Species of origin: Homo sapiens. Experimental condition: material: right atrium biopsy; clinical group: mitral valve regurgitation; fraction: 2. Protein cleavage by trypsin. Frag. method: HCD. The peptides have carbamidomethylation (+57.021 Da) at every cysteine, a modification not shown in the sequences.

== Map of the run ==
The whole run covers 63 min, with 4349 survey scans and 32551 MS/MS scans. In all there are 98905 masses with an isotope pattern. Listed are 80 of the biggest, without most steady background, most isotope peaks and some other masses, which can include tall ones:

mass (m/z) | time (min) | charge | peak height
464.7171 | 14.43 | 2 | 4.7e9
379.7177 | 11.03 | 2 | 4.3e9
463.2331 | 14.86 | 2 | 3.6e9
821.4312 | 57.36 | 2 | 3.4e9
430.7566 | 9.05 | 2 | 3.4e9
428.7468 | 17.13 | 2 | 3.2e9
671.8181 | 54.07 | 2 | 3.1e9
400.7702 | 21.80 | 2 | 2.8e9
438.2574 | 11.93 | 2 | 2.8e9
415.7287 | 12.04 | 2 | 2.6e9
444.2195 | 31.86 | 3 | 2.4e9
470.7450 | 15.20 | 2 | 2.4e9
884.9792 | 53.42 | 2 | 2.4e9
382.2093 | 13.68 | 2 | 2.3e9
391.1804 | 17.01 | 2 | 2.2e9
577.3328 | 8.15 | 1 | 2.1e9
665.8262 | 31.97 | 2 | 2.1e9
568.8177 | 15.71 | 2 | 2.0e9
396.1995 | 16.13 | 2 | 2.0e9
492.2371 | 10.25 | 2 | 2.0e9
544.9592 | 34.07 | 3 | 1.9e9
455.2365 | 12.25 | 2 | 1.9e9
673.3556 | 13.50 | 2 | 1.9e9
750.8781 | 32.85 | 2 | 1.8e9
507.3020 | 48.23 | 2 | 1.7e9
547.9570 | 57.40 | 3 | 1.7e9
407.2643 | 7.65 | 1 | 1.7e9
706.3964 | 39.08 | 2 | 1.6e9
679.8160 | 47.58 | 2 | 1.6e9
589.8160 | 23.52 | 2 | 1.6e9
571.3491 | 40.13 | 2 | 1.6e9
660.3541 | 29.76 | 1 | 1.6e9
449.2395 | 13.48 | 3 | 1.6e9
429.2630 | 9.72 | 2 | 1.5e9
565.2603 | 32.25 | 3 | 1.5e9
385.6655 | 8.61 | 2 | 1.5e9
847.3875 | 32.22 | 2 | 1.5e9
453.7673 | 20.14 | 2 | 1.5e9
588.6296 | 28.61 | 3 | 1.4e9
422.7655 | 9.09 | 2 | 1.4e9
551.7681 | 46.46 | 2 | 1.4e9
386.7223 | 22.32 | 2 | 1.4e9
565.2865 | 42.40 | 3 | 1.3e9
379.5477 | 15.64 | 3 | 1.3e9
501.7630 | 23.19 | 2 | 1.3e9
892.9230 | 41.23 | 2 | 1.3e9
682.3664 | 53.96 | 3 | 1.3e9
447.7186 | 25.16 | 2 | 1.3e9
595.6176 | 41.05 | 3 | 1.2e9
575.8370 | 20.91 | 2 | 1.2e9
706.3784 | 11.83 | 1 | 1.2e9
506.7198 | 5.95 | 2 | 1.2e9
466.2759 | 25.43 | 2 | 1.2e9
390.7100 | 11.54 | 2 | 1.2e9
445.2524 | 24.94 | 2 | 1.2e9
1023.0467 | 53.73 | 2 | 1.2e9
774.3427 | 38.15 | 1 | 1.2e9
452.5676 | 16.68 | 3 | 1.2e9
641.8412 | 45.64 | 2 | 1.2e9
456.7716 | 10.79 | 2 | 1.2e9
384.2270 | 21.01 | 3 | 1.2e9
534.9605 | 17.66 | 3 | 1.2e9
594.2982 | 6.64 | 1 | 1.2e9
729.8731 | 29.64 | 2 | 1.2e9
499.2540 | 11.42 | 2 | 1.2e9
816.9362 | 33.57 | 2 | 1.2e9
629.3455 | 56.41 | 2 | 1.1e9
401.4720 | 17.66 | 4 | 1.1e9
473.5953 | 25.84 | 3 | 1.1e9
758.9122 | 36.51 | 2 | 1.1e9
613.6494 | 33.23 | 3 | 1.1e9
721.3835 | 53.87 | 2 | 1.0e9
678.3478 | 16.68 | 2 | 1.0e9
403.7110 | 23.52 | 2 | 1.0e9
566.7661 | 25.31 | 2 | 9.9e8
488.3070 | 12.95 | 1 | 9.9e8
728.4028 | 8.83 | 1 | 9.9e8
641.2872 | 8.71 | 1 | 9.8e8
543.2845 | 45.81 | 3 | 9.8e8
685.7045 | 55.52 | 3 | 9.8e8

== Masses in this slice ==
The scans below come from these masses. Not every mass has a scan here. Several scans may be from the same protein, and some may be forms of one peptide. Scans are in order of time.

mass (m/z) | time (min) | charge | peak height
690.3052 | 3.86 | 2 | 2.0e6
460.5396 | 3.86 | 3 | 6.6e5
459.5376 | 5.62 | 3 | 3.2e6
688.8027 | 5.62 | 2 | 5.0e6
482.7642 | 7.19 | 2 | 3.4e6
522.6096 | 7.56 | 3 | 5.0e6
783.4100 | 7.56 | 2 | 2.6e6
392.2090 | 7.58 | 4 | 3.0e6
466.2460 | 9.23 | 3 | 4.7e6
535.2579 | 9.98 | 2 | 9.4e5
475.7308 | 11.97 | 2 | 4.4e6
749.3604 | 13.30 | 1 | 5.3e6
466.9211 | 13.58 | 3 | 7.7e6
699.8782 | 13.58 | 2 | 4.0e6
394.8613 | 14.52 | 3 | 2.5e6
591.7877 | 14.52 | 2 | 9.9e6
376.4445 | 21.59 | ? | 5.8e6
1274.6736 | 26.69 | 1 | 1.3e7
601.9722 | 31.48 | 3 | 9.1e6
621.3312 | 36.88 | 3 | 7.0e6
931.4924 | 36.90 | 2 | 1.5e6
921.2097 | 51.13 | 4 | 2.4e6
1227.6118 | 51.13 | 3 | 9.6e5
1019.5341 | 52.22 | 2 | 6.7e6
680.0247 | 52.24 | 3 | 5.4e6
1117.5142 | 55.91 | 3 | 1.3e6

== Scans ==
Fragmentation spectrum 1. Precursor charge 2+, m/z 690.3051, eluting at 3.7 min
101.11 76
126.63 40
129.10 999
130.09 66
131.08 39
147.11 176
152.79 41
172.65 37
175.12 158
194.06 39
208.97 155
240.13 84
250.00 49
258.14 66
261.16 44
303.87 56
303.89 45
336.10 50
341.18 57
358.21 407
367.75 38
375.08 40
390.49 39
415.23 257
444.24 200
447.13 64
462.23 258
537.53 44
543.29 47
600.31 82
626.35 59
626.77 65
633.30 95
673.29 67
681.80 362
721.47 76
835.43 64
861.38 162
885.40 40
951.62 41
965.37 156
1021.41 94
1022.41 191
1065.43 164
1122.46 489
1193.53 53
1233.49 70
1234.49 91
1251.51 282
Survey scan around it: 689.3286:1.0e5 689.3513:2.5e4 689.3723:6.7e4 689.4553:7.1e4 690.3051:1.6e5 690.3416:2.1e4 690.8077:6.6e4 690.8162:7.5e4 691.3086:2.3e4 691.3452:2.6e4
Peak annotations: 101.11 [a1], 129.10 [y1-H2O], 130.09 [y1-NH3], 147.11 [y1], 240.13 [b2-H2O], 258.14 [b2], 261.16 [y2], 341.18 [b3-H2O], 358.21 [y3], 415.23 [y4], 543.29 [y5], 600.31 [y6], 681.80 [prec-NH3++], 861.38 [y8], 965.37 [b8], 1021.41 [y9], 1022.41 [b9], 1122.46 [y10], 1233.49 [b11], 1234.49 [y11-NH3], 1251.51 [y11]
Sequence: KETCCTGQGPNK
Confidence in the match: near certain
Source protein: Transforming acidic coiled-coil-containing protein 2 (TACC2, O95359)

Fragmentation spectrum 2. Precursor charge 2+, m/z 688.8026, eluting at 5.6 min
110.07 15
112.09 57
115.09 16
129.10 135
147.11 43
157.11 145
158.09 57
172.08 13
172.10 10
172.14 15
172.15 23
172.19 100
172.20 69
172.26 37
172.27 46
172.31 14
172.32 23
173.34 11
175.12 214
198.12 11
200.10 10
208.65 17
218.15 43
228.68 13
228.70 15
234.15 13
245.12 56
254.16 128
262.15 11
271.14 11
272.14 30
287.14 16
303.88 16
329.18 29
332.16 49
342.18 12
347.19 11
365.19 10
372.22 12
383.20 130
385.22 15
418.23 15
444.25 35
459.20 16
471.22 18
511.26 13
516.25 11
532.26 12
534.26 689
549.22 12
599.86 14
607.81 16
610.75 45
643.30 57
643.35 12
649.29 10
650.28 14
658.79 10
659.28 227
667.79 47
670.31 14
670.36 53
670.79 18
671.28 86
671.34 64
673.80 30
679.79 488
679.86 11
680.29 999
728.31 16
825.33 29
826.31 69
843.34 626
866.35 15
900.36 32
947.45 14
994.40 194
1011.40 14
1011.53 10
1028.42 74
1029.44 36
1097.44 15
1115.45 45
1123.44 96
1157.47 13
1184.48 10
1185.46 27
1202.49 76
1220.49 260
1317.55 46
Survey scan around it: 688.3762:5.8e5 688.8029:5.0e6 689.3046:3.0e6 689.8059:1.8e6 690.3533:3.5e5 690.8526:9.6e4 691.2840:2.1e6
Peak annotations: 112.09 [imm. R-NH3], 157.11 [y1-H2O], 158.09 [y1-NH3], 175.12 [y1], 245.12 [y2-NH3], 254.16 [b2], 262.15 [y2], 332.16 [y3-NH3], 365.19 [b3-H2O], 383.20 [b3], 511.26 [b5], 516.25 [y5-H2O], 534.26 [y5], 549.22 [b11-H2O++], 610.75 [y12++], 643.30 [a6], 649.29 [y6], 671.28 [b6], 679.79 [prec-H2O++], 680.29 [prec-NH3++], 728.31 [b7], 825.33 [b8-H2O], 826.31 [b8-NH3], 843.34 [b8], 866.35 [y8], 900.36 [b9], 994.40 [y10], 1011.40 [b10-NH3], 1028.42 [b10], 1097.44 [b11-H2O], 1115.45 [b11], 1123.44 [y11], 1184.48 [b12-H2O], 1185.46 [b12-NH3], 1202.49 [b12], 1220.49 [y12]
Sequence: RPEGACGDGQSSR
Confidence in the match: near certain
Source protein: Transforming acidic coiled-coil-containing protein 2 (TACC2, O95359)

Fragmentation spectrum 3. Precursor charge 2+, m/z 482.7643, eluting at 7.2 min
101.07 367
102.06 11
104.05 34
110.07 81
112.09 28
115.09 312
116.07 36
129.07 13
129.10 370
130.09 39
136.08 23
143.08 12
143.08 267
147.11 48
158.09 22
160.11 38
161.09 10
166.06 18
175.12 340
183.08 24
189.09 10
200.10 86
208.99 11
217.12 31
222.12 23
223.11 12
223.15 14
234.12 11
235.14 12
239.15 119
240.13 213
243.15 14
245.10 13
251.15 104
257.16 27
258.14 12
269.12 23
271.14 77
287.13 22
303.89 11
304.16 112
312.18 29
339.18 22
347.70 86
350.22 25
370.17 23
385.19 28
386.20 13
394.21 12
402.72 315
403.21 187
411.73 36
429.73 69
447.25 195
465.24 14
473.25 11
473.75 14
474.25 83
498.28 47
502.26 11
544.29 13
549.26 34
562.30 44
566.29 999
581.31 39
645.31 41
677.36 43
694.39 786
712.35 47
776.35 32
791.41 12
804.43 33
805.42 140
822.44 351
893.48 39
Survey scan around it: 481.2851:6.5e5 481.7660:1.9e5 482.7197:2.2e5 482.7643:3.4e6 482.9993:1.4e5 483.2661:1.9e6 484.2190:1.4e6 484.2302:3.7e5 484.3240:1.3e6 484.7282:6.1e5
Peak annotations: 101.07 [imm. Q], 102.06 [imm. E], 112.09 [imm. R-NH3], 115.09 [a2], 136.08 [imm. Y], 143.08 [b2], 158.09 [y1-NH3], 175.12 [y1], 200.10 [int AQ], 243.15 [a3], 257.16 [int QK], 271.14 [b3], 287.13 [y2-NH3], 304.16 [y2], 339.18 [y5-NH3++], 347.70 [y5++], 386.20 [y3-NH3], 402.72 [y6-H2O++], 403.21 [y6-NH3++], 411.73 [y6++], 447.25 [y7++], 473.75 [prec-H2O++], 474.25 [prec-NH3++], 544.29 [b5-H2O], 549.26 [y4-NH3], 562.30 [b5], 566.29 [y4], 677.36 [y5-NH3], 694.39 [y5], 804.43 [y6-H2O], 805.42 [y6-NH3], 822.44 [y6], 893.48 [y7]
Sequence: AAQKYVER
Confidence in the match: near certain
Source protein: Heme oxygenase 2 (HMOX2, P30519)

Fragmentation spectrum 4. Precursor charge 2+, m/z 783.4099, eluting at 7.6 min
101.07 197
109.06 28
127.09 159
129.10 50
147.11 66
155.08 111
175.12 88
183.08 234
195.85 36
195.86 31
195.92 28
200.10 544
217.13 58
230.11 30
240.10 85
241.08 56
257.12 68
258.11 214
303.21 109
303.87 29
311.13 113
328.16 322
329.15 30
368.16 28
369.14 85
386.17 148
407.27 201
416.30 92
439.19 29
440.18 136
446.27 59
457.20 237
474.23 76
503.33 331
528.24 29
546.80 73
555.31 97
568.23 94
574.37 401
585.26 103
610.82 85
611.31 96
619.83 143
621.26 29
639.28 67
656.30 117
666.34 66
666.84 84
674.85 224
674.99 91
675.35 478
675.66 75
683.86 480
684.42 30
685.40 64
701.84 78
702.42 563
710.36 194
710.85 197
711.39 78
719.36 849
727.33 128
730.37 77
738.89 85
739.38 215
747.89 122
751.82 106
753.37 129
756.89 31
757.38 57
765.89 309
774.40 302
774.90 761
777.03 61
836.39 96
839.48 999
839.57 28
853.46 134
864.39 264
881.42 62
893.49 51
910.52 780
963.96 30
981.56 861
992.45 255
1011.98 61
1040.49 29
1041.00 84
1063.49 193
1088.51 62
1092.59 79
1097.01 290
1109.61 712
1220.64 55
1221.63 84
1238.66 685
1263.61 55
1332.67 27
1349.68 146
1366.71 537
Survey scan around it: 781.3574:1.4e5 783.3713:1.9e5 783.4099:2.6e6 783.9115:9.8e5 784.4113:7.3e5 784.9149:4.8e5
Peak annotations: 101.07 [imm. Q], 129.10 [y1-H2O], 147.11 [y1], 183.08 [b2-NH3], 200.10 [b2], 230.11 [int QE-CO], 240.10 [int QE-H2O], 257.12 [int QQ], 258.11 [int QE], 303.21 [y2], 311.13 [b3-NH3], 328.16 [b3], 329.15 [int EQA], 368.16 [int QQE-H2O], 386.17 [int QQE], 416.30 [y3], 439.19 [b4-H2O], 440.18 [b4-NH3], 457.20 [b4], 503.33 [y4], 546.80 [y10-NH3++], 555.31 [y10++], 568.23 [b5-NH3], 574.37 [y5], 585.26 [b5], 619.83 [y11++], 639.28 [b6-NH3], 656.30 [b6], 674.85 [y12-H2O++], 675.35 [y12-NH3++], 683.86 [y12++], 685.40 [y6-NH3], 701.84 [b13-NH3++], 702.42 [y6], 710.36 [b13++], 727.33 [b7], 738.89 [y13-H2O++], 739.38 [y13-NH3++], 747.89 [y13++], 774.40 [prec-H2O++], 774.90 [prec-NH3++], 836.39 [a8], 839.48 [y7], 864.39 [b8], 893.49 [y8-NH3], 910.52 [y8], 981.56 [y9], 992.45 [b9], 1063.49 [b10], 1092.59 [y10-NH3], 1109.61 [y10], 1220.64 [y11-H2O], 1221.63 [y11-NH3], 1238.66 [y11], 1263.61 [b12], 1349.68 [y12-NH3], 1366.71 [y12]
Sequence: AQQEQAAHQASLRK
Confidence in the match: near certain
Source protein: Transforming acidic coiled-coil-containing protein 2 (TACC2, O95359)

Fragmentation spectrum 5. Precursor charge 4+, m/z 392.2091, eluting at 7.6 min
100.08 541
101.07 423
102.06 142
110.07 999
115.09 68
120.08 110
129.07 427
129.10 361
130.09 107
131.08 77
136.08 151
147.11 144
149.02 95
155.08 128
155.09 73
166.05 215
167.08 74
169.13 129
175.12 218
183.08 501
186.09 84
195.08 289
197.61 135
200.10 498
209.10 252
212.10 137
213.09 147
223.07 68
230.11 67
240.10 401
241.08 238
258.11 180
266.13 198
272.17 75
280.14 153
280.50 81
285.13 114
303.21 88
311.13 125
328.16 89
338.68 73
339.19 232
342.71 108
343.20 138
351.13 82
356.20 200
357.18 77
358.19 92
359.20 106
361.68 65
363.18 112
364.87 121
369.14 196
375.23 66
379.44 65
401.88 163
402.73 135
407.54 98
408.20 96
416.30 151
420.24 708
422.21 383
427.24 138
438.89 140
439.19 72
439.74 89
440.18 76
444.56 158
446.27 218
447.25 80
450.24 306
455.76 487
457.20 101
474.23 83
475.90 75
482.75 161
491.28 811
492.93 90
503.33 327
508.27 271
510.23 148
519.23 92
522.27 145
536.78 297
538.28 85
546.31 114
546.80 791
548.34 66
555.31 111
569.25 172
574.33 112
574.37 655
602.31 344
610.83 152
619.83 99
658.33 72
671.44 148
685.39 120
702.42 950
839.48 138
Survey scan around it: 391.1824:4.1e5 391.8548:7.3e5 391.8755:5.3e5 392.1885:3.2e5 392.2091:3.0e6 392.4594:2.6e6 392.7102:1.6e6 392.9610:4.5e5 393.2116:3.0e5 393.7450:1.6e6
The same neutral mass as scan 4, in a different charge state and at about the same time. The peaks in common include scan 4's y2, y3, y4, y5, y6, y7, y10++ and y11++.
Peak annotations: 101.07 [imm. Q], 102.06 [imm. E], 110.07 [imm. H], 129.10 [y1-H2O], 130.09 [y1-NH3], 147.11 [y1], 183.08 [b2-NH3], 200.10 [b2], 209.10 [int AH], 230.11 [int QE-CO], 240.10 [int QE-H2O], 258.11 [int QE], 266.13 [int HQ], 280.14 [int AAH], 280.50 [y7+++], 303.21 [y2], 311.13 [b3-NH3], 328.16 [b3], 342.71 [y6-H2O++], 343.20 [y6-NH3++], 408.20 [int QAAH], 416.30 [y3], 420.24 [y7++], 439.19 [b4-H2O], 440.18 [b4-NH3], 447.25 [y8-NH3++], 455.76 [y8++], 457.20 [b4], 491.28 [y9++], 503.33 [y4], 546.31 [y10-H2O++], 546.80 [y10-NH3++], 555.31 [y10++], 574.37 [y5], 610.83 [y11-H2O++], 619.83 [y11++], 685.39 [y6-NH3], 702.42 [y6], 839.48 [y7]
Sequence: AQQEQAAHQASLRK
Confidence in the match: near certain
Source protein: Transforming acidic coiled-coil-containing protein 2 (TACC2, O95359)

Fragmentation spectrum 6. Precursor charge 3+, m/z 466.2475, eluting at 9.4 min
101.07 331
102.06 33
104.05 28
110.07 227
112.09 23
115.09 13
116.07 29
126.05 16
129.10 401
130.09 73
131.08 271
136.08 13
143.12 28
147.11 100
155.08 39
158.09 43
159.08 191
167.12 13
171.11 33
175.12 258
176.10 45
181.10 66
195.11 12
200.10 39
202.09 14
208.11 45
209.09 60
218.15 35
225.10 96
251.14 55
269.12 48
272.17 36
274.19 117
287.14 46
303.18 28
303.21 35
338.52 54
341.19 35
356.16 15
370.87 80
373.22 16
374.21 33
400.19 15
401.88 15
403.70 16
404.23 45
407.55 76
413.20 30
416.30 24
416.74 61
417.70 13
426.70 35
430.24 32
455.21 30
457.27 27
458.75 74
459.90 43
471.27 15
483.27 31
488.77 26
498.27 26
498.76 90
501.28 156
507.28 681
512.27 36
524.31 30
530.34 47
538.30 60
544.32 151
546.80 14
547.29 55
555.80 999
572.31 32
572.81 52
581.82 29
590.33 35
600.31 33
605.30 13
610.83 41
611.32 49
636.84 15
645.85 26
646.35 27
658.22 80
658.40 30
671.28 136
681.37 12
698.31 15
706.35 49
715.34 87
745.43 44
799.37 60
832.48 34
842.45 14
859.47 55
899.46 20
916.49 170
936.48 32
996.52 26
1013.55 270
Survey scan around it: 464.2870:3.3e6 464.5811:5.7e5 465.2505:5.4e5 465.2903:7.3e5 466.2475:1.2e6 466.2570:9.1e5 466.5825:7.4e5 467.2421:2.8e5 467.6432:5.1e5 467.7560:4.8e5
Peak annotations: 101.07 [imm. Q], 112.09 [imm. R-NH3], 131.08 [a2], 155.08 [int PG], 158.09 [y1-NH3], 159.08 [b2], 167.12 [int PP-CO], 175.12 [y1], 195.11 [int PP], 200.10 [int AQ], 269.12 [b3-H2O], 287.14 [b3], 303.21 [y2], 356.16 [int PGNS], 370.87 [y10+++], 373.22 [y6++], 416.30 [y3], 430.24 [y7++], 458.75 [y8++], 498.27 [y9-H2O++], 498.76 [y9-NH3++], 507.28 [y9++], 530.34 [y4], 546.80 [y10-H2O++], 547.29 [y10-NH3++], 555.80 [y10++], 610.83 [y11-H2O++], 611.32 [y11-NH3++], 646.35 [y12-H2O++], 658.40 [y5], 745.43 [y6], 842.45 [y7-NH3], 859.47 [y7], 899.46 [y8-NH3], 916.49 [y8], 996.52 [y9-NH3], 1013.55 [y9]
Sequence: SAQPPGNSQNIKR
Confidence in the match: near certain
Source protein: Transforming acidic coiled-coil-containing protein 2 (TACC2, O95359)

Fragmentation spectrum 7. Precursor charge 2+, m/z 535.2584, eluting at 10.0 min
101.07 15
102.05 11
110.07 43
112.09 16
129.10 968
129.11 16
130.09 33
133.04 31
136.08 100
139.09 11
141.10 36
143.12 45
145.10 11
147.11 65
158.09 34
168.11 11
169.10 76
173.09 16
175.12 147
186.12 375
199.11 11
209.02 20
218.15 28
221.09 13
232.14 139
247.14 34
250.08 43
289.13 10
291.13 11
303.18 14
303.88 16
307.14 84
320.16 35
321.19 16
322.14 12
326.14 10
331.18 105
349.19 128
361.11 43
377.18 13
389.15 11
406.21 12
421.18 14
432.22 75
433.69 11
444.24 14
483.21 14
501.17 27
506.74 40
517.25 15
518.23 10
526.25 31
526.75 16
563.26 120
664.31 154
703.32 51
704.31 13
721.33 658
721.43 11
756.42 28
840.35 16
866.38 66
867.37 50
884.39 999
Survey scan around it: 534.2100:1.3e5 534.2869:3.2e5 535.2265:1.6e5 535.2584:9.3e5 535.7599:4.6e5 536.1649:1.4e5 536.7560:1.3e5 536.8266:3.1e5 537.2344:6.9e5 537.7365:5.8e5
Peak annotations: 102.05 [imm. E], 112.09 [imm. R-NH3], 136.08 [imm. Y], 158.09 [y1-NH3], 168.11 [b2-H2O], 169.10 [b2-NH3], 175.12 [y1], 186.12 [b2], 221.09 [int YG], 232.14 [y2], 321.19 [a3], 322.14 [int YGT], 331.18 [b3-H2O], 349.19 [b3], 389.15 [int MAEG], 406.21 [b4], 432.22 [y4], 433.69 [y8-H2O++], 506.74 [y9++], 526.25 [prec-H2O++], 526.75 [prec-NH3++], 563.26 [y5], 664.31 [y6], 703.32 [y7-H2O], 721.33 [y7], 866.38 [y8-H2O], 867.37 [y8-NH3], 884.39 [y8]
Sequence: GKYGTMAEGR
Confidence in the match: near certain
Source protein: GTPase IMAP family member 5 (GIMAP5, Q96F15)

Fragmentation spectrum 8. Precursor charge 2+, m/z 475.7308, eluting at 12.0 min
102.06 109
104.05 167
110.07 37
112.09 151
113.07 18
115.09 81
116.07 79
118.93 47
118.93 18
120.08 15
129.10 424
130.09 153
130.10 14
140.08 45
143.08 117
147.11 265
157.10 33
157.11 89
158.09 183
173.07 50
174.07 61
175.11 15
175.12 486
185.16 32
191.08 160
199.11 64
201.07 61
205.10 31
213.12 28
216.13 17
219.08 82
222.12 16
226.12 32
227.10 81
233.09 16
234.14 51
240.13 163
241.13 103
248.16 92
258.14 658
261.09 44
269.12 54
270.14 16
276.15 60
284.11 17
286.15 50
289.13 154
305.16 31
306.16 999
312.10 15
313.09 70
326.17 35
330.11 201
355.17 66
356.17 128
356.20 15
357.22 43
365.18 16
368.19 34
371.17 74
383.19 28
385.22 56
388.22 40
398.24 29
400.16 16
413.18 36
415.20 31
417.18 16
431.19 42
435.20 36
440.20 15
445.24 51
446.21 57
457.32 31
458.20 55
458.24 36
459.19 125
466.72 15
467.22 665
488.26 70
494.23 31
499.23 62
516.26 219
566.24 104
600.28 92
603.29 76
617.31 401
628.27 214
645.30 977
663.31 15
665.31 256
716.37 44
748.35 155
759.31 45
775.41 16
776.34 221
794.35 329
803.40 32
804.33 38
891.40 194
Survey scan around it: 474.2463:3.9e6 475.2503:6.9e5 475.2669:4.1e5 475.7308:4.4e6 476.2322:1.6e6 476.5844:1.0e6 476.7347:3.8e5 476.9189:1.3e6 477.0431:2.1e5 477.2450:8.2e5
Peak annotations: 102.06 [imm. E], 104.05 [imm. M], 112.09 [imm. R-NH3], 157.11 [y1-H2O], 158.09 [y1-NH3], 175.12 [y1], 233.09 [int ME-CO], 261.09 [int ME], 269.12 [b2-NH3], 286.15 [b2], 289.13 [y2-NH3], 306.16 [y2], 357.22 [a3], 368.19 [b3-NH3], 385.22 [b3], 435.20 [y3], 466.72 [prec-H2O++], 467.22 [prec-NH3++], 488.26 [a4], 499.23 [b4-NH3], 516.26 [b4], 566.24 [y4], 617.31 [a5], 628.27 [b5-NH3], 645.30 [b5], 665.31 [y5], 748.35 [a6], 759.31 [b6-NH3], 776.34 [b6], 794.35 [y6]
Sequence: REVMEMR
Confidence in the match: near certain
Source protein: Transforming acidic coiled-coil-containing protein 2 (TACC2, O95359)

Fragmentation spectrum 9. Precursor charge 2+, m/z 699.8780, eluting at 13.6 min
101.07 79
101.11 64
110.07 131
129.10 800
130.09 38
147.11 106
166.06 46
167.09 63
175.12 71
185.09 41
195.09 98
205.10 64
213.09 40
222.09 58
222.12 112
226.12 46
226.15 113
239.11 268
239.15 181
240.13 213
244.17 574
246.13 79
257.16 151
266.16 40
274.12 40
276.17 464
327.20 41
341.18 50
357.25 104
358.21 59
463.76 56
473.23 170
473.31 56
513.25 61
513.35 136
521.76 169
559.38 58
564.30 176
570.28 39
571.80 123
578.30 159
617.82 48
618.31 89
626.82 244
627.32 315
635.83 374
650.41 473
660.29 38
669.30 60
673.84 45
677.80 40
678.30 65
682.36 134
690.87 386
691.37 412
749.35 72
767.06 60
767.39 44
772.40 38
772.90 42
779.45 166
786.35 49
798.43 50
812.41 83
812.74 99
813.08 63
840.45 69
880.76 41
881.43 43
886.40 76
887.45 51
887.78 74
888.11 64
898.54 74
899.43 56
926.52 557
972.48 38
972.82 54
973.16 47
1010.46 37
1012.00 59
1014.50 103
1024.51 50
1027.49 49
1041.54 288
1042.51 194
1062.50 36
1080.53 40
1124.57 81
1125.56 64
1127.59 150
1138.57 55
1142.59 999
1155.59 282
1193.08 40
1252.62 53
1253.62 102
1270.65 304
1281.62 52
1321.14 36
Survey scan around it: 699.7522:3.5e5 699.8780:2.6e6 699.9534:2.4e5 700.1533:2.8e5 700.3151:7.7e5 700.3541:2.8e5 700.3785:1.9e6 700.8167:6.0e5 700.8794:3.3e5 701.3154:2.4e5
Peak annotations: 101.07 [imm. Q], 101.11 [a1], 110.07 [imm. H], 129.10 [y1-H2O], 130.09 [y1-NH3], 147.11 [y1], 226.15 [y2-H2O], 239.15 [b2-H2O], 240.13 [b2-NH3], 244.17 [y2], 257.16 [b2], 341.18 [b3-NH3], 357.25 [y3], 358.21 [b3], 463.76 [y7++], 473.23 [b4], 513.25 [b8-NH3++], 513.35 [y4], 521.76 [b8++], 570.28 [int FEHR], 571.80 [y9++], 578.30 [b9++], 617.82 [b10-H2O++], 618.31 [b10-NH3++], 626.82 [b10++], 627.32 [y10-NH3++], 635.83 [y10++], 650.41 [y5], 690.87 [prec-H2O++], 691.37 [prec-NH3++], 749.35 [b6], 779.45 [y6], 886.40 [b7], 926.52 [y7], 1041.54 [y8], 1042.51 [b8], 1125.56 [y9-NH3], 1127.59 [a9], 1138.57 [b9-NH3], 1142.59 [y9], 1155.59 [b9], 1253.62 [y10-NH3], 1270.65 [y10]
Sequence: KQTDFEHRIPK
Confidence in the match: near certain
Source protein: ATP-dependent 6-phosphofructokinase, platelet type (PFKP, Q01813)

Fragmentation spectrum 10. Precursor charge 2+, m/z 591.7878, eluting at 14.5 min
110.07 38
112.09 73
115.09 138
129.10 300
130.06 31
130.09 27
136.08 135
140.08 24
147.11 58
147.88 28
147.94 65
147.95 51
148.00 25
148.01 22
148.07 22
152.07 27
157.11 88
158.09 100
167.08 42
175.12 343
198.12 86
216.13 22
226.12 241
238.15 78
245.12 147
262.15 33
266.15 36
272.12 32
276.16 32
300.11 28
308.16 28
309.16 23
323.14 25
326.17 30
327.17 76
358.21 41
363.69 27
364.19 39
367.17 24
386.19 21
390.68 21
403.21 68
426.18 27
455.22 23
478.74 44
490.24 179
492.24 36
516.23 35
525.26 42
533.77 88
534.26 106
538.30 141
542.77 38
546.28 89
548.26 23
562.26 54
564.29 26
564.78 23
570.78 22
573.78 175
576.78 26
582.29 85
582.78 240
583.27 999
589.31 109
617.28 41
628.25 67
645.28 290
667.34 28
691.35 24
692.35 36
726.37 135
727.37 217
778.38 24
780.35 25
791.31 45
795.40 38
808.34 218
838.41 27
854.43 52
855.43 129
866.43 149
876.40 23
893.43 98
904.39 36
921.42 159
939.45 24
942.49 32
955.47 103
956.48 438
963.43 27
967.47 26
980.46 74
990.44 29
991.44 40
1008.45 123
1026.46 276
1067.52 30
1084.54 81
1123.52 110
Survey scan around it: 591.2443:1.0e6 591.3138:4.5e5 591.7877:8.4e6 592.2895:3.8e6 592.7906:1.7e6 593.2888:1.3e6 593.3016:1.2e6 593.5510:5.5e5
Peak annotations: 112.09 [imm. R-NH3], 136.08 [imm. Y], 157.11 [y1-H2O], 158.09 [y1-NH3], 175.12 [y1], 245.12 [y2-NH3], 262.15 [y2], 300.11 [b2-NH3], 323.14 [b5++], 358.21 [y3-NH3], 516.23 [b4], 538.30 [y4], 582.78 [prec-H2O++], 583.27 [prec-NH3++], 617.28 [a5], 628.25 [b5-NH3], 645.28 [b5], 667.34 [y5], 778.38 [y6-NH3], 780.35 [a6], 791.31 [b6-NH3], 795.40 [y6], 808.34 [b6], 866.43 [y7], 893.43 [a7], 904.39 [b7-NH3], 921.42 [b7], 980.46 [a8], 990.44 [b8-H2O], 1008.45 [b8], 1026.46 [y8]
Sequence: RCAQEYLSR
Confidence in the match: near certain
Source protein: Transforming acidic coiled-coil-containing protein 2 (TACC2, O95359)

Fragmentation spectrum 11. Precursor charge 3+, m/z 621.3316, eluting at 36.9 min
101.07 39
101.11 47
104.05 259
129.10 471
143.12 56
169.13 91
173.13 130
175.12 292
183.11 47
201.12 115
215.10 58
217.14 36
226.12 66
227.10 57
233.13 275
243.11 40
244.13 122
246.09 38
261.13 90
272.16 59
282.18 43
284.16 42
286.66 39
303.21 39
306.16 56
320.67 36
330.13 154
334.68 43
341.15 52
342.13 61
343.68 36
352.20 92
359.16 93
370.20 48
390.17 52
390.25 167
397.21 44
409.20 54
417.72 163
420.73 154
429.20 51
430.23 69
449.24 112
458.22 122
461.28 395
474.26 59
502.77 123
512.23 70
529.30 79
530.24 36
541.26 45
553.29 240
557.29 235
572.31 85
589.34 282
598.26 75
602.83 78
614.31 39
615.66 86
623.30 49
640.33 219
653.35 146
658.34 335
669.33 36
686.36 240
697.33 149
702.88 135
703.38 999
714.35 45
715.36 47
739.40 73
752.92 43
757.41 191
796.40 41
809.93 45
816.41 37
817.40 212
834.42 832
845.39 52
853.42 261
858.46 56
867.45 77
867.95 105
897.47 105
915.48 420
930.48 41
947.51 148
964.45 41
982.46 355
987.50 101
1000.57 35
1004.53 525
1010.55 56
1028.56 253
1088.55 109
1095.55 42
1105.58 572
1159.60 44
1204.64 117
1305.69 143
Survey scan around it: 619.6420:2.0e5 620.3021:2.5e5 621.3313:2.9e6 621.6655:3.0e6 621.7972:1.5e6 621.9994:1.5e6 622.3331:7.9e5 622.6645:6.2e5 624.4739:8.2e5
Peak annotations: 101.07 [imm. Q], 101.11 [a1], 104.05 [imm. M], 173.13 [int VT-CO], 175.12 [y1], 183.11 [int VT-H2O], 201.12 [int VT], 215.10 [int DV], 226.12 [b2-H2O], 227.10 [b2-NH3], 243.11 [int NQ], 244.13 [b2], 246.09 [int MN], 272.16 [int TGL], 286.66 [y5-NH3++], 303.21 [y2], 320.67 [b6-H2O++], 330.13 [int DDV], 341.15 [b3-H2O], 342.13 [b3-NH3], 343.68 [y6-NH3++], 352.20 [y6++], 359.16 [b3], 370.20 [b7-H2O++], 390.25 [y3], 409.20 [y7-NH3++], 417.72 [y7++], 420.73 [b8-H2O++], 429.20 [int DDVV], 430.23 [a4], 449.24 [b9-H2O++], 458.22 [b4], 461.28 [y4], 474.26 [y8++], 502.77 [y9++], 529.30 [a5], 553.29 [y10++], 557.29 [b5], 572.31 [y5-NH3], 589.34 [y5], 602.83 [y11++], 615.66 [prec-NH3+++], 640.33 [b6-H2O], 653.35 [y12++], 658.34 [b6], 686.36 [y6-NH3], 702.88 [y13++], 703.38 [y6], 739.40 [b7-H2O], 757.41 [b7], 809.93 [y15++], 816.41 [y7-H2O], 817.40 [y7-NH3], 834.42 [y7], 858.46 [b8], 867.45 [y16++], 867.95 [y16++ isotope], 897.47 [b9-H2O], 915.48 [b9], 930.48 [y8-NH3], 947.51 [y8], 987.50 [y9-NH3], 1000.57 [a10], 1004.53 [y9], 1010.55 [b10-H2O], 1028.56 [b10], 1088.55 [y10-NH3], 1105.58 [y10], 1159.60 [b11], 1204.64 [y11], 1305.69 [y12]
Sequence: KDDVVTVTGLMNQASKR
Confidence in the match: near certain
Source protein: Protein FAM185A (FAM185A, Q8N0U4)
Likely interfering peptide: M[Oxidation]IEGVVYEMR [z=2] - 261.13 [b2], 306.16 [y2], 390.17 [b3], 598.26 [y4], 697.33 [y5], 796.40 [y6], 853.42 [y7], 982.46 [y8], 1095.55 [y9]

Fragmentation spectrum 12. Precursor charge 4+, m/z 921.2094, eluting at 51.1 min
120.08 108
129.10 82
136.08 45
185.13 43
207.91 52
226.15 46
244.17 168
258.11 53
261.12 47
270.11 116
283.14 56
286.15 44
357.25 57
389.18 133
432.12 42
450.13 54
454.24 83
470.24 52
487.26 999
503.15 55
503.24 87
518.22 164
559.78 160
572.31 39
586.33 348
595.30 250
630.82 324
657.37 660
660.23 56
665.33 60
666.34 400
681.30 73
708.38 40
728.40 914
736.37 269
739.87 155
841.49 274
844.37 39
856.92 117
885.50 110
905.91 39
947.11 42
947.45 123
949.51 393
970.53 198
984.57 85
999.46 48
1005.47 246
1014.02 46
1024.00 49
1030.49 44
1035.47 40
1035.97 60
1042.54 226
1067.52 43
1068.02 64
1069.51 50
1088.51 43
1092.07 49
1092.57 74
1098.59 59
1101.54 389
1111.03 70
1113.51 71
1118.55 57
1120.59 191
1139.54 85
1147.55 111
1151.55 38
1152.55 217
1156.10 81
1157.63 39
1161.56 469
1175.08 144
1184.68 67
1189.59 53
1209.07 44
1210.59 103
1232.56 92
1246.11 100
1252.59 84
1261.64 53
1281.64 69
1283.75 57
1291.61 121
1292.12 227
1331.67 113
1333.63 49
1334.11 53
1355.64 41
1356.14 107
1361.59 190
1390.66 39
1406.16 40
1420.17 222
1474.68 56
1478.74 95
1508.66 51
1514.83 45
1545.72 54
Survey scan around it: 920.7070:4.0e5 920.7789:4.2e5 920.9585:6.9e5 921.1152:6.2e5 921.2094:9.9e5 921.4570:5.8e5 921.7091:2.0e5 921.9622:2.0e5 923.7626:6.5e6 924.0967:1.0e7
Peak annotations: 120.08 [imm. F], 136.08 [imm. Y], 185.13 [int IA], 258.11 [int QE], 261.12 [int PY], 270.11 [int PGD], 283.14 [int APN], 286.15 [b2], 389.18 [int PYQ], 454.24 [b4], 470.24 [y5-NH3], 487.26 [y5], 503.24 [b10++], 518.22 [int PYQE], 559.78 [b11++], 586.33 [y6], 595.30 [b12++], 630.82 [b13++], 657.37 [y7], 665.33 [b6], 666.34 [b14++], 708.38 [a7], 728.40 [y8], 736.37 [b7], 739.87 [b15++], 841.49 [y9], 947.11 [b27+++], 947.45 [b27+++ isotope], 970.53 [y10], 1005.47 [b10], 1024.00 [b20++], 1067.52 [b21++], 1068.02 [b21++ isotope], 1098.59 [y11], 1101.54 [y21++], 1111.03 [b22++], 1118.55 [b11], 1152.55 [b23-H2O++], 1161.56 [b23++], 1175.08 [y22++], 1189.59 [b12], 1210.59 [y23++], 1246.11 [y24++], 1261.64 [y12], 1281.64 [y25++], 1291.61 [b25++], 1292.12 [b25++ isotope], 1331.67 [b14], 1355.64 [b26++], 1356.14 [b26++ isotope], 1420.17 [b27++], 1478.74 [b15]
Sequence: REPAPNAPGDIAAAFPAERDSSTPYQEIAAVPSAGR as its M+2 isotope
Confidence in the match: near certain
Source protein: Transforming acidic coiled-coil-containing protein 2 (TACC2, O95359)

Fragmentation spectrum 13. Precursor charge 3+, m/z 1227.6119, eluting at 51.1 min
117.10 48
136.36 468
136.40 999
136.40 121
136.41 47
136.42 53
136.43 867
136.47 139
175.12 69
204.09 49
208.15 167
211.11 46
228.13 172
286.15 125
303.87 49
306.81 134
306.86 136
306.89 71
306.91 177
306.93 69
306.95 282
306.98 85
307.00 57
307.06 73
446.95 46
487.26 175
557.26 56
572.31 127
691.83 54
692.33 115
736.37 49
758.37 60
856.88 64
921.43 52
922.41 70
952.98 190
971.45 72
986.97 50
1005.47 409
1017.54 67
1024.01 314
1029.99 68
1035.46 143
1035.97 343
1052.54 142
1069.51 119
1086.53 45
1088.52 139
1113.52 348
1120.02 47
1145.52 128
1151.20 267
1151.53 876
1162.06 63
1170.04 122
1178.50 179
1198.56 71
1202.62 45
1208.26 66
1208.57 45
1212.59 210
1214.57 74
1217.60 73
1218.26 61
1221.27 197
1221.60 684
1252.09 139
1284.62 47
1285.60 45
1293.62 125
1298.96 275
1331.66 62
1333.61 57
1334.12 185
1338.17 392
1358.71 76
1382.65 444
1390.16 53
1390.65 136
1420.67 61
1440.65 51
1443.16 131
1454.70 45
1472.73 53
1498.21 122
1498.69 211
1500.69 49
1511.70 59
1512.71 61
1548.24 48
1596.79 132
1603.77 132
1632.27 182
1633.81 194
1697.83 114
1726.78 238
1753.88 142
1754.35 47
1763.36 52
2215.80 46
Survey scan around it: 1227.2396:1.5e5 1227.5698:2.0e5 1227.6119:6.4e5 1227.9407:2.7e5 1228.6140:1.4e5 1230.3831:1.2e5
Peak annotations: 175.12 [y1], 286.15 [b2], 487.26 [y5], 736.37 [b7], 952.98 [y18++], 1005.47 [b10], 1024.01 [b20++], 1221.27 [prec-H2O+++], 1221.60 [prec-NH3+++], 1331.66 [b14], 1338.17 [y26++], 1358.71 [y13], 1472.73 [y29++], 1633.81 [y16], 1697.83 [y34++]
Sequence: REPAPNAPGDIAAAFPAERDSSTPYQEIAAVPSAGR as its M+1 isotope
Confidence in the match: very likely
Source protein: Transforming acidic coiled-coil-containing protein 2 (TACC2, O95359)

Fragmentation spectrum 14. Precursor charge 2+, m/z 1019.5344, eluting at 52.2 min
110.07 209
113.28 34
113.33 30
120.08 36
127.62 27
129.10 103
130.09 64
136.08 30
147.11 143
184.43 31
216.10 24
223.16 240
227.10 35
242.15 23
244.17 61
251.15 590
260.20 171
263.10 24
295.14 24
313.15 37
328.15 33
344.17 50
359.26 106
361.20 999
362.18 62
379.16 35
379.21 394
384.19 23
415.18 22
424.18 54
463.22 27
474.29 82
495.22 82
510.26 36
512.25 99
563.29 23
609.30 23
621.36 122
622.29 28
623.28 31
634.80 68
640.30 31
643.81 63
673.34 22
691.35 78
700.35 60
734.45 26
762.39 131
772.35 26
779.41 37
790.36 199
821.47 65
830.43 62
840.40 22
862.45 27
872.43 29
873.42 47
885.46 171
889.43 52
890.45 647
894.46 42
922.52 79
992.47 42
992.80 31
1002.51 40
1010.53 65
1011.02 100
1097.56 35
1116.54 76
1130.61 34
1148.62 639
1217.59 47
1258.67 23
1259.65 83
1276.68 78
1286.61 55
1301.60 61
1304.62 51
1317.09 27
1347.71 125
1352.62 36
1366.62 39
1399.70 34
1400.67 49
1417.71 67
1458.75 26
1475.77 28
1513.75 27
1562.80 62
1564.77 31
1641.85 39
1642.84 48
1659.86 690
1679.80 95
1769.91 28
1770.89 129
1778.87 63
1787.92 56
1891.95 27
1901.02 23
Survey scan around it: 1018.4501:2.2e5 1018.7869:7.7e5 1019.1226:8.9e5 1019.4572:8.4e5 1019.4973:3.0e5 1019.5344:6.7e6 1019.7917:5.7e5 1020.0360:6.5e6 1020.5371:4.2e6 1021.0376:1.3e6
Peak annotations: 110.07 [imm. H], 120.08 [imm. F], 129.10 [y1-H2O], 130.09 [y1-NH3], 147.11 [y1], 216.10 [int SQ], 223.16 [a2], 227.10 [int PE], 242.15 [int LQ], 251.15 [b2], 260.20 [y2], 263.10 [int FD], 295.14 [int QPS-H2O], 313.15 [int QPS], 328.15 [int PET], 359.26 [y3], 361.20 [b3-H2O], 362.18 [b3-NH3], 379.21 [b3], 384.19 [int PSQA], 415.18 [int PETS], 463.22 [int SIFD], 474.29 [y4], 512.25 [int PSQAQ], 563.29 [b5], 609.30 [b11++], 621.36 [y5], 643.81 [b12-H2O++], 673.34 [b6-H2O], 691.35 [b6], 700.35 [b13-H2O++], 762.39 [b7], 821.47 [y7], 830.43 [y15++], 840.40 [b15++], 862.45 [a8], 872.43 [b8-H2O], 873.42 [b8-NH3], 885.46 [y16-H2O++], 890.45 [b8], 894.46 [y16++], 922.52 [y8], 1010.53 [prec-H2O++], 1011.02 [prec-NH3++], 1116.54 [b10], 1130.61 [y10-H2O], 1148.62 [y10], 1217.59 [b11], 1258.67 [y11-H2O], 1259.65 [y11-NH3], 1276.68 [y11], 1286.61 [b12-H2O], 1304.62 [b12], 1347.71 [y12], 1399.70 [b13-H2O], 1400.67 [b13-NH3], 1417.71 [b13], 1458.75 [y13-NH3], 1475.77 [y13], 1562.80 [y14], 1564.77 [b14], 1641.85 [y15-H2O], 1642.84 [y15-NH3], 1659.86 [y15], 1679.80 [b15], 1769.91 [y16-H2O], 1770.89 [y16-NH3], 1778.87 [b16], 1787.92 [y16], 1891.95 [b17]
Sequence: HLQPSQAQPETSIFDVLK
Confidence in the match: near certain
Source protein: Transforming acidic coiled-coil-containing protein 2 (TACC2, O95359)

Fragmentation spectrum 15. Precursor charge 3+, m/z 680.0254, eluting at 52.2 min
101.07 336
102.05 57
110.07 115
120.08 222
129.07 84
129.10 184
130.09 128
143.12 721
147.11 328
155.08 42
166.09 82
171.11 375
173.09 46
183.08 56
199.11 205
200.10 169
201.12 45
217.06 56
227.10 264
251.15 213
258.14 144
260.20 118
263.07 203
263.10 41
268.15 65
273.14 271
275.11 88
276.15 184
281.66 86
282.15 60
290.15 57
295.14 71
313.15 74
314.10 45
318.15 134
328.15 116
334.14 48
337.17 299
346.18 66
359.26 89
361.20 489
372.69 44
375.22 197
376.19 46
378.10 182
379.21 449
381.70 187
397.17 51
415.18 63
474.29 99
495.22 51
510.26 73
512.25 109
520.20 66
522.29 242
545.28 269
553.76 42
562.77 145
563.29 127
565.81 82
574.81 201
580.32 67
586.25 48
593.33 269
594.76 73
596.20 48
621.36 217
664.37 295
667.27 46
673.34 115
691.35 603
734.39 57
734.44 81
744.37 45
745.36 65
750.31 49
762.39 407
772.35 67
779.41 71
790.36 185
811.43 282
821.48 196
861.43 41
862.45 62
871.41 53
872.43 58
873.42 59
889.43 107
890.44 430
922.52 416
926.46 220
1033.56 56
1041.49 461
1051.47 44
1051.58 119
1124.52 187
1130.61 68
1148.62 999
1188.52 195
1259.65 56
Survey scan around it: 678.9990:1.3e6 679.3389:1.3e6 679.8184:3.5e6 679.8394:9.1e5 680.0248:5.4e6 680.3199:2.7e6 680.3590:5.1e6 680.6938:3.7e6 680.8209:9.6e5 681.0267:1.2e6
Same neutral mass as scan 14, at another charge and at about the same time. Shared peaks include that scan's y1, y2, y3, y4, y5, y7, y8 and y10.
Peak annotations: 101.07 [imm. Q], 102.05 [imm. E], 110.07 [imm. H], 120.08 [imm. F], 129.10 [y1-H2O], 130.09 [y1-NH3], 147.11 [y1], 199.11 [int PE-CO], 200.10 [int QA], 201.12 [int SI], 227.10 [int PE], 251.15 [b2], 260.20 [y2], 263.10 [int FD], 273.14 [b5-H2O++], 282.15 [b5++], 295.14 [int QPS-H2O], 313.15 [int QPS], 328.15 [int PET], 337.17 [b6-H2O++], 346.18 [b6++], 359.26 [y3], 361.20 [b3-H2O], 372.69 [b7-H2O++], 376.19 [int IFD], 379.21 [b3], 381.70 [b7++], 415.18 [int PETS], 474.29 [y4], 512.25 [int PSQAQ], 545.28 [b5-H2O], 563.29 [b5], 565.81 [y10-H2O++], 574.81 [y10++], 621.36 [y5], 673.34 [b6-H2O], 691.35 [b6], 734.39 [a7], 734.44 [y6], 745.36 [b7-NH3], 762.39 [b7], 821.48 [y7], 862.45 [a8], 873.42 [b8-NH3], 890.44 [b8], 922.52 [y8], 1033.56 [y9-H2O], 1130.61 [y10-H2O], 1148.62 [y10], 1259.65 [y11-NH3]
Sequence: HLQPSQAQPETSIFDVLK
Confidence in the match: near certain
Source protein: Transforming acidic coiled-coil-containing protein 2 (TACC2, O95359)
Likely interfering peptide: AVM[Oxidation]DDFAAFVEK [z=2] - 171.11 [b2], 276.15 [y2], 318.15 [b3], 375.22 [y3], 522.29 [y4], 593.33 [y5], 664.37 [y6], 811.43 [y7], 926.46 [y8], 1041.49 [y9], 1188.52 [y10]

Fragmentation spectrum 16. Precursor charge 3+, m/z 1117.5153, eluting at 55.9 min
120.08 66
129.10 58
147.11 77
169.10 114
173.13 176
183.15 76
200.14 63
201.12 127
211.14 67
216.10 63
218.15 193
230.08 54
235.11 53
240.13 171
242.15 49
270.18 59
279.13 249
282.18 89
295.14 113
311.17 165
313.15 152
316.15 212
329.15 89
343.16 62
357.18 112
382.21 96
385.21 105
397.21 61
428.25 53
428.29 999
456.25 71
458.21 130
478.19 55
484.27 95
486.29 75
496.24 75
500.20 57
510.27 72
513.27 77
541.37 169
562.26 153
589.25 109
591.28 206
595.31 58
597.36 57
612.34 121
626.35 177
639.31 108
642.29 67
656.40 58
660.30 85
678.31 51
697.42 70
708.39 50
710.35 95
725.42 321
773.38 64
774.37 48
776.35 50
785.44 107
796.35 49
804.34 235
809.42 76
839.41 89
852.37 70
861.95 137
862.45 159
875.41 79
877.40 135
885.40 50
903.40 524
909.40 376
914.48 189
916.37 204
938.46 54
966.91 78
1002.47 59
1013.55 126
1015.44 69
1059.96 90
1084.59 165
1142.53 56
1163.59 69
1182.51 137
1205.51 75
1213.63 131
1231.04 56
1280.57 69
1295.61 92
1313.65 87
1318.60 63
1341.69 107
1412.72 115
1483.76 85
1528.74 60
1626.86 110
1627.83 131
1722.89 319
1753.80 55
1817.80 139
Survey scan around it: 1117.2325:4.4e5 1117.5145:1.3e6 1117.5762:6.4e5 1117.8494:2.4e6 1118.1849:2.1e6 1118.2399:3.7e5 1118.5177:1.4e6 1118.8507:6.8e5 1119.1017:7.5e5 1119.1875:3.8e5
Peak annotations: 120.08 [imm. F], 129.10 [y1-H2O], 147.11 [y1], 173.13 [a2], 201.12 [b2], 316.15 [b3], 329.15 [int VDN], 343.16 [int DNI], 428.25 [int NTLV], 478.19 [int DFNT], 500.20 [int PETGD], 562.26 [y5], 660.30 [b6-H2O], 678.31 [b6], 773.38 [b7-H2O], 774.37 [b7-NH3], 796.35 [y14++], 852.37 [y8-CH4SO], 877.40 [y16-CH4SO++], 909.40 [y16++], 916.37 [y8], 966.91 [y17++], 1015.44 [y9], 1059.96 [y19++], 1205.51 [y10], 1231.04 [y22++], 1280.57 [y23++], 1318.60 [y11], 1753.80 [y16-CH4SO], 1817.80 [y16]
Sequence: SLDFNTLVDNISVDPETGDLW[Trp->Kynurenin]VGCHPNGM[Oxidation]K
Confidence in the match: very likely
Source protein: Serum paraoxonase/arylesterase 1 (PON1, P27169)

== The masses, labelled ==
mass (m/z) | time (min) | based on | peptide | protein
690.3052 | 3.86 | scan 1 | KETCCTGQGPNK | TACC2
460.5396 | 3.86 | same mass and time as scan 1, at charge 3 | KETCCTGQGPNK | TACC2
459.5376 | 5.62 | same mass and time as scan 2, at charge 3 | RPEGACGDGQSSR | TACC2
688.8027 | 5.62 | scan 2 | RPEGACGDGQSSR | TACC2
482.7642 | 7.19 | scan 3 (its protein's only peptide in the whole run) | AAQKYVER | HMOX2 (rests on one peptide)
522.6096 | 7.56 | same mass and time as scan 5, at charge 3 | AQQEQAAHQASLRK | TACC2
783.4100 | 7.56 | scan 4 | AQQEQAAHQASLRK | TACC2
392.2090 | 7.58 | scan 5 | AQQEQAAHQASLRK | TACC2
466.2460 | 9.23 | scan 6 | SAQPPGNSQNIKR | TACC2
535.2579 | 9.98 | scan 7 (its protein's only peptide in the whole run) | GKYGTMAEGR | GIMAP5 (rests on one peptide)
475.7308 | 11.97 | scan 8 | REVMEMR | TACC2
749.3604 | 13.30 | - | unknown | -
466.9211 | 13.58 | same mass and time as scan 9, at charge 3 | KQTDFEHRIPK | PFKP
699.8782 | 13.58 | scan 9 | KQTDFEHRIPK | PFKP
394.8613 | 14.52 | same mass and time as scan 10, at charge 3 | RCAQEYLSR | TACC2
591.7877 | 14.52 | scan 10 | RCAQEYLSR | TACC2
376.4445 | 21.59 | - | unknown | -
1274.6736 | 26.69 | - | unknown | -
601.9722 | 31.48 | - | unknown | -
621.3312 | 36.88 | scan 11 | KDDVVTVTGLMNQASKR | FAM185A
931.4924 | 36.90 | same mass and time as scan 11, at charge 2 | KDDVVTVTGLMNQASKR | FAM185A
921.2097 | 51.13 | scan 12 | REPAPNAPGDIAAAFPAERDSSTPYQEIAAVPSAGR as its M+2 isotope | TACC2
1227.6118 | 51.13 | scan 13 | REPAPNAPGDIAAAFPAERDSSTPYQEIAAVPSAGR as its M+1 isotope | TACC2
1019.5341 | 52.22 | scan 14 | HLQPSQAQPETSIFDVLK | TACC2
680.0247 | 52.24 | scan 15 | HLQPSQAQPETSIFDVLK | TACC2
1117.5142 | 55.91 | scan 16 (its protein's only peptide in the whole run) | SLDFNTLVDNISVDPETGDLW[Trp->Kynurenin]VGCHPNGM[Oxidation]K | PON1 (rests on one peptide)

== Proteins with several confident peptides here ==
- Scans 1, 2, 4, 5, 6, 8, 10, 12, 13, 14 and 15: 8 peptides of Transforming acidic coiled-coil-containing protein 2 (TACC2, O95359). These scans cover residues 21-33, 140-175, 829-846, 948-960, 981-992, 2777-2783, 2858-2866 and 2899-2912 of its 2948 residues.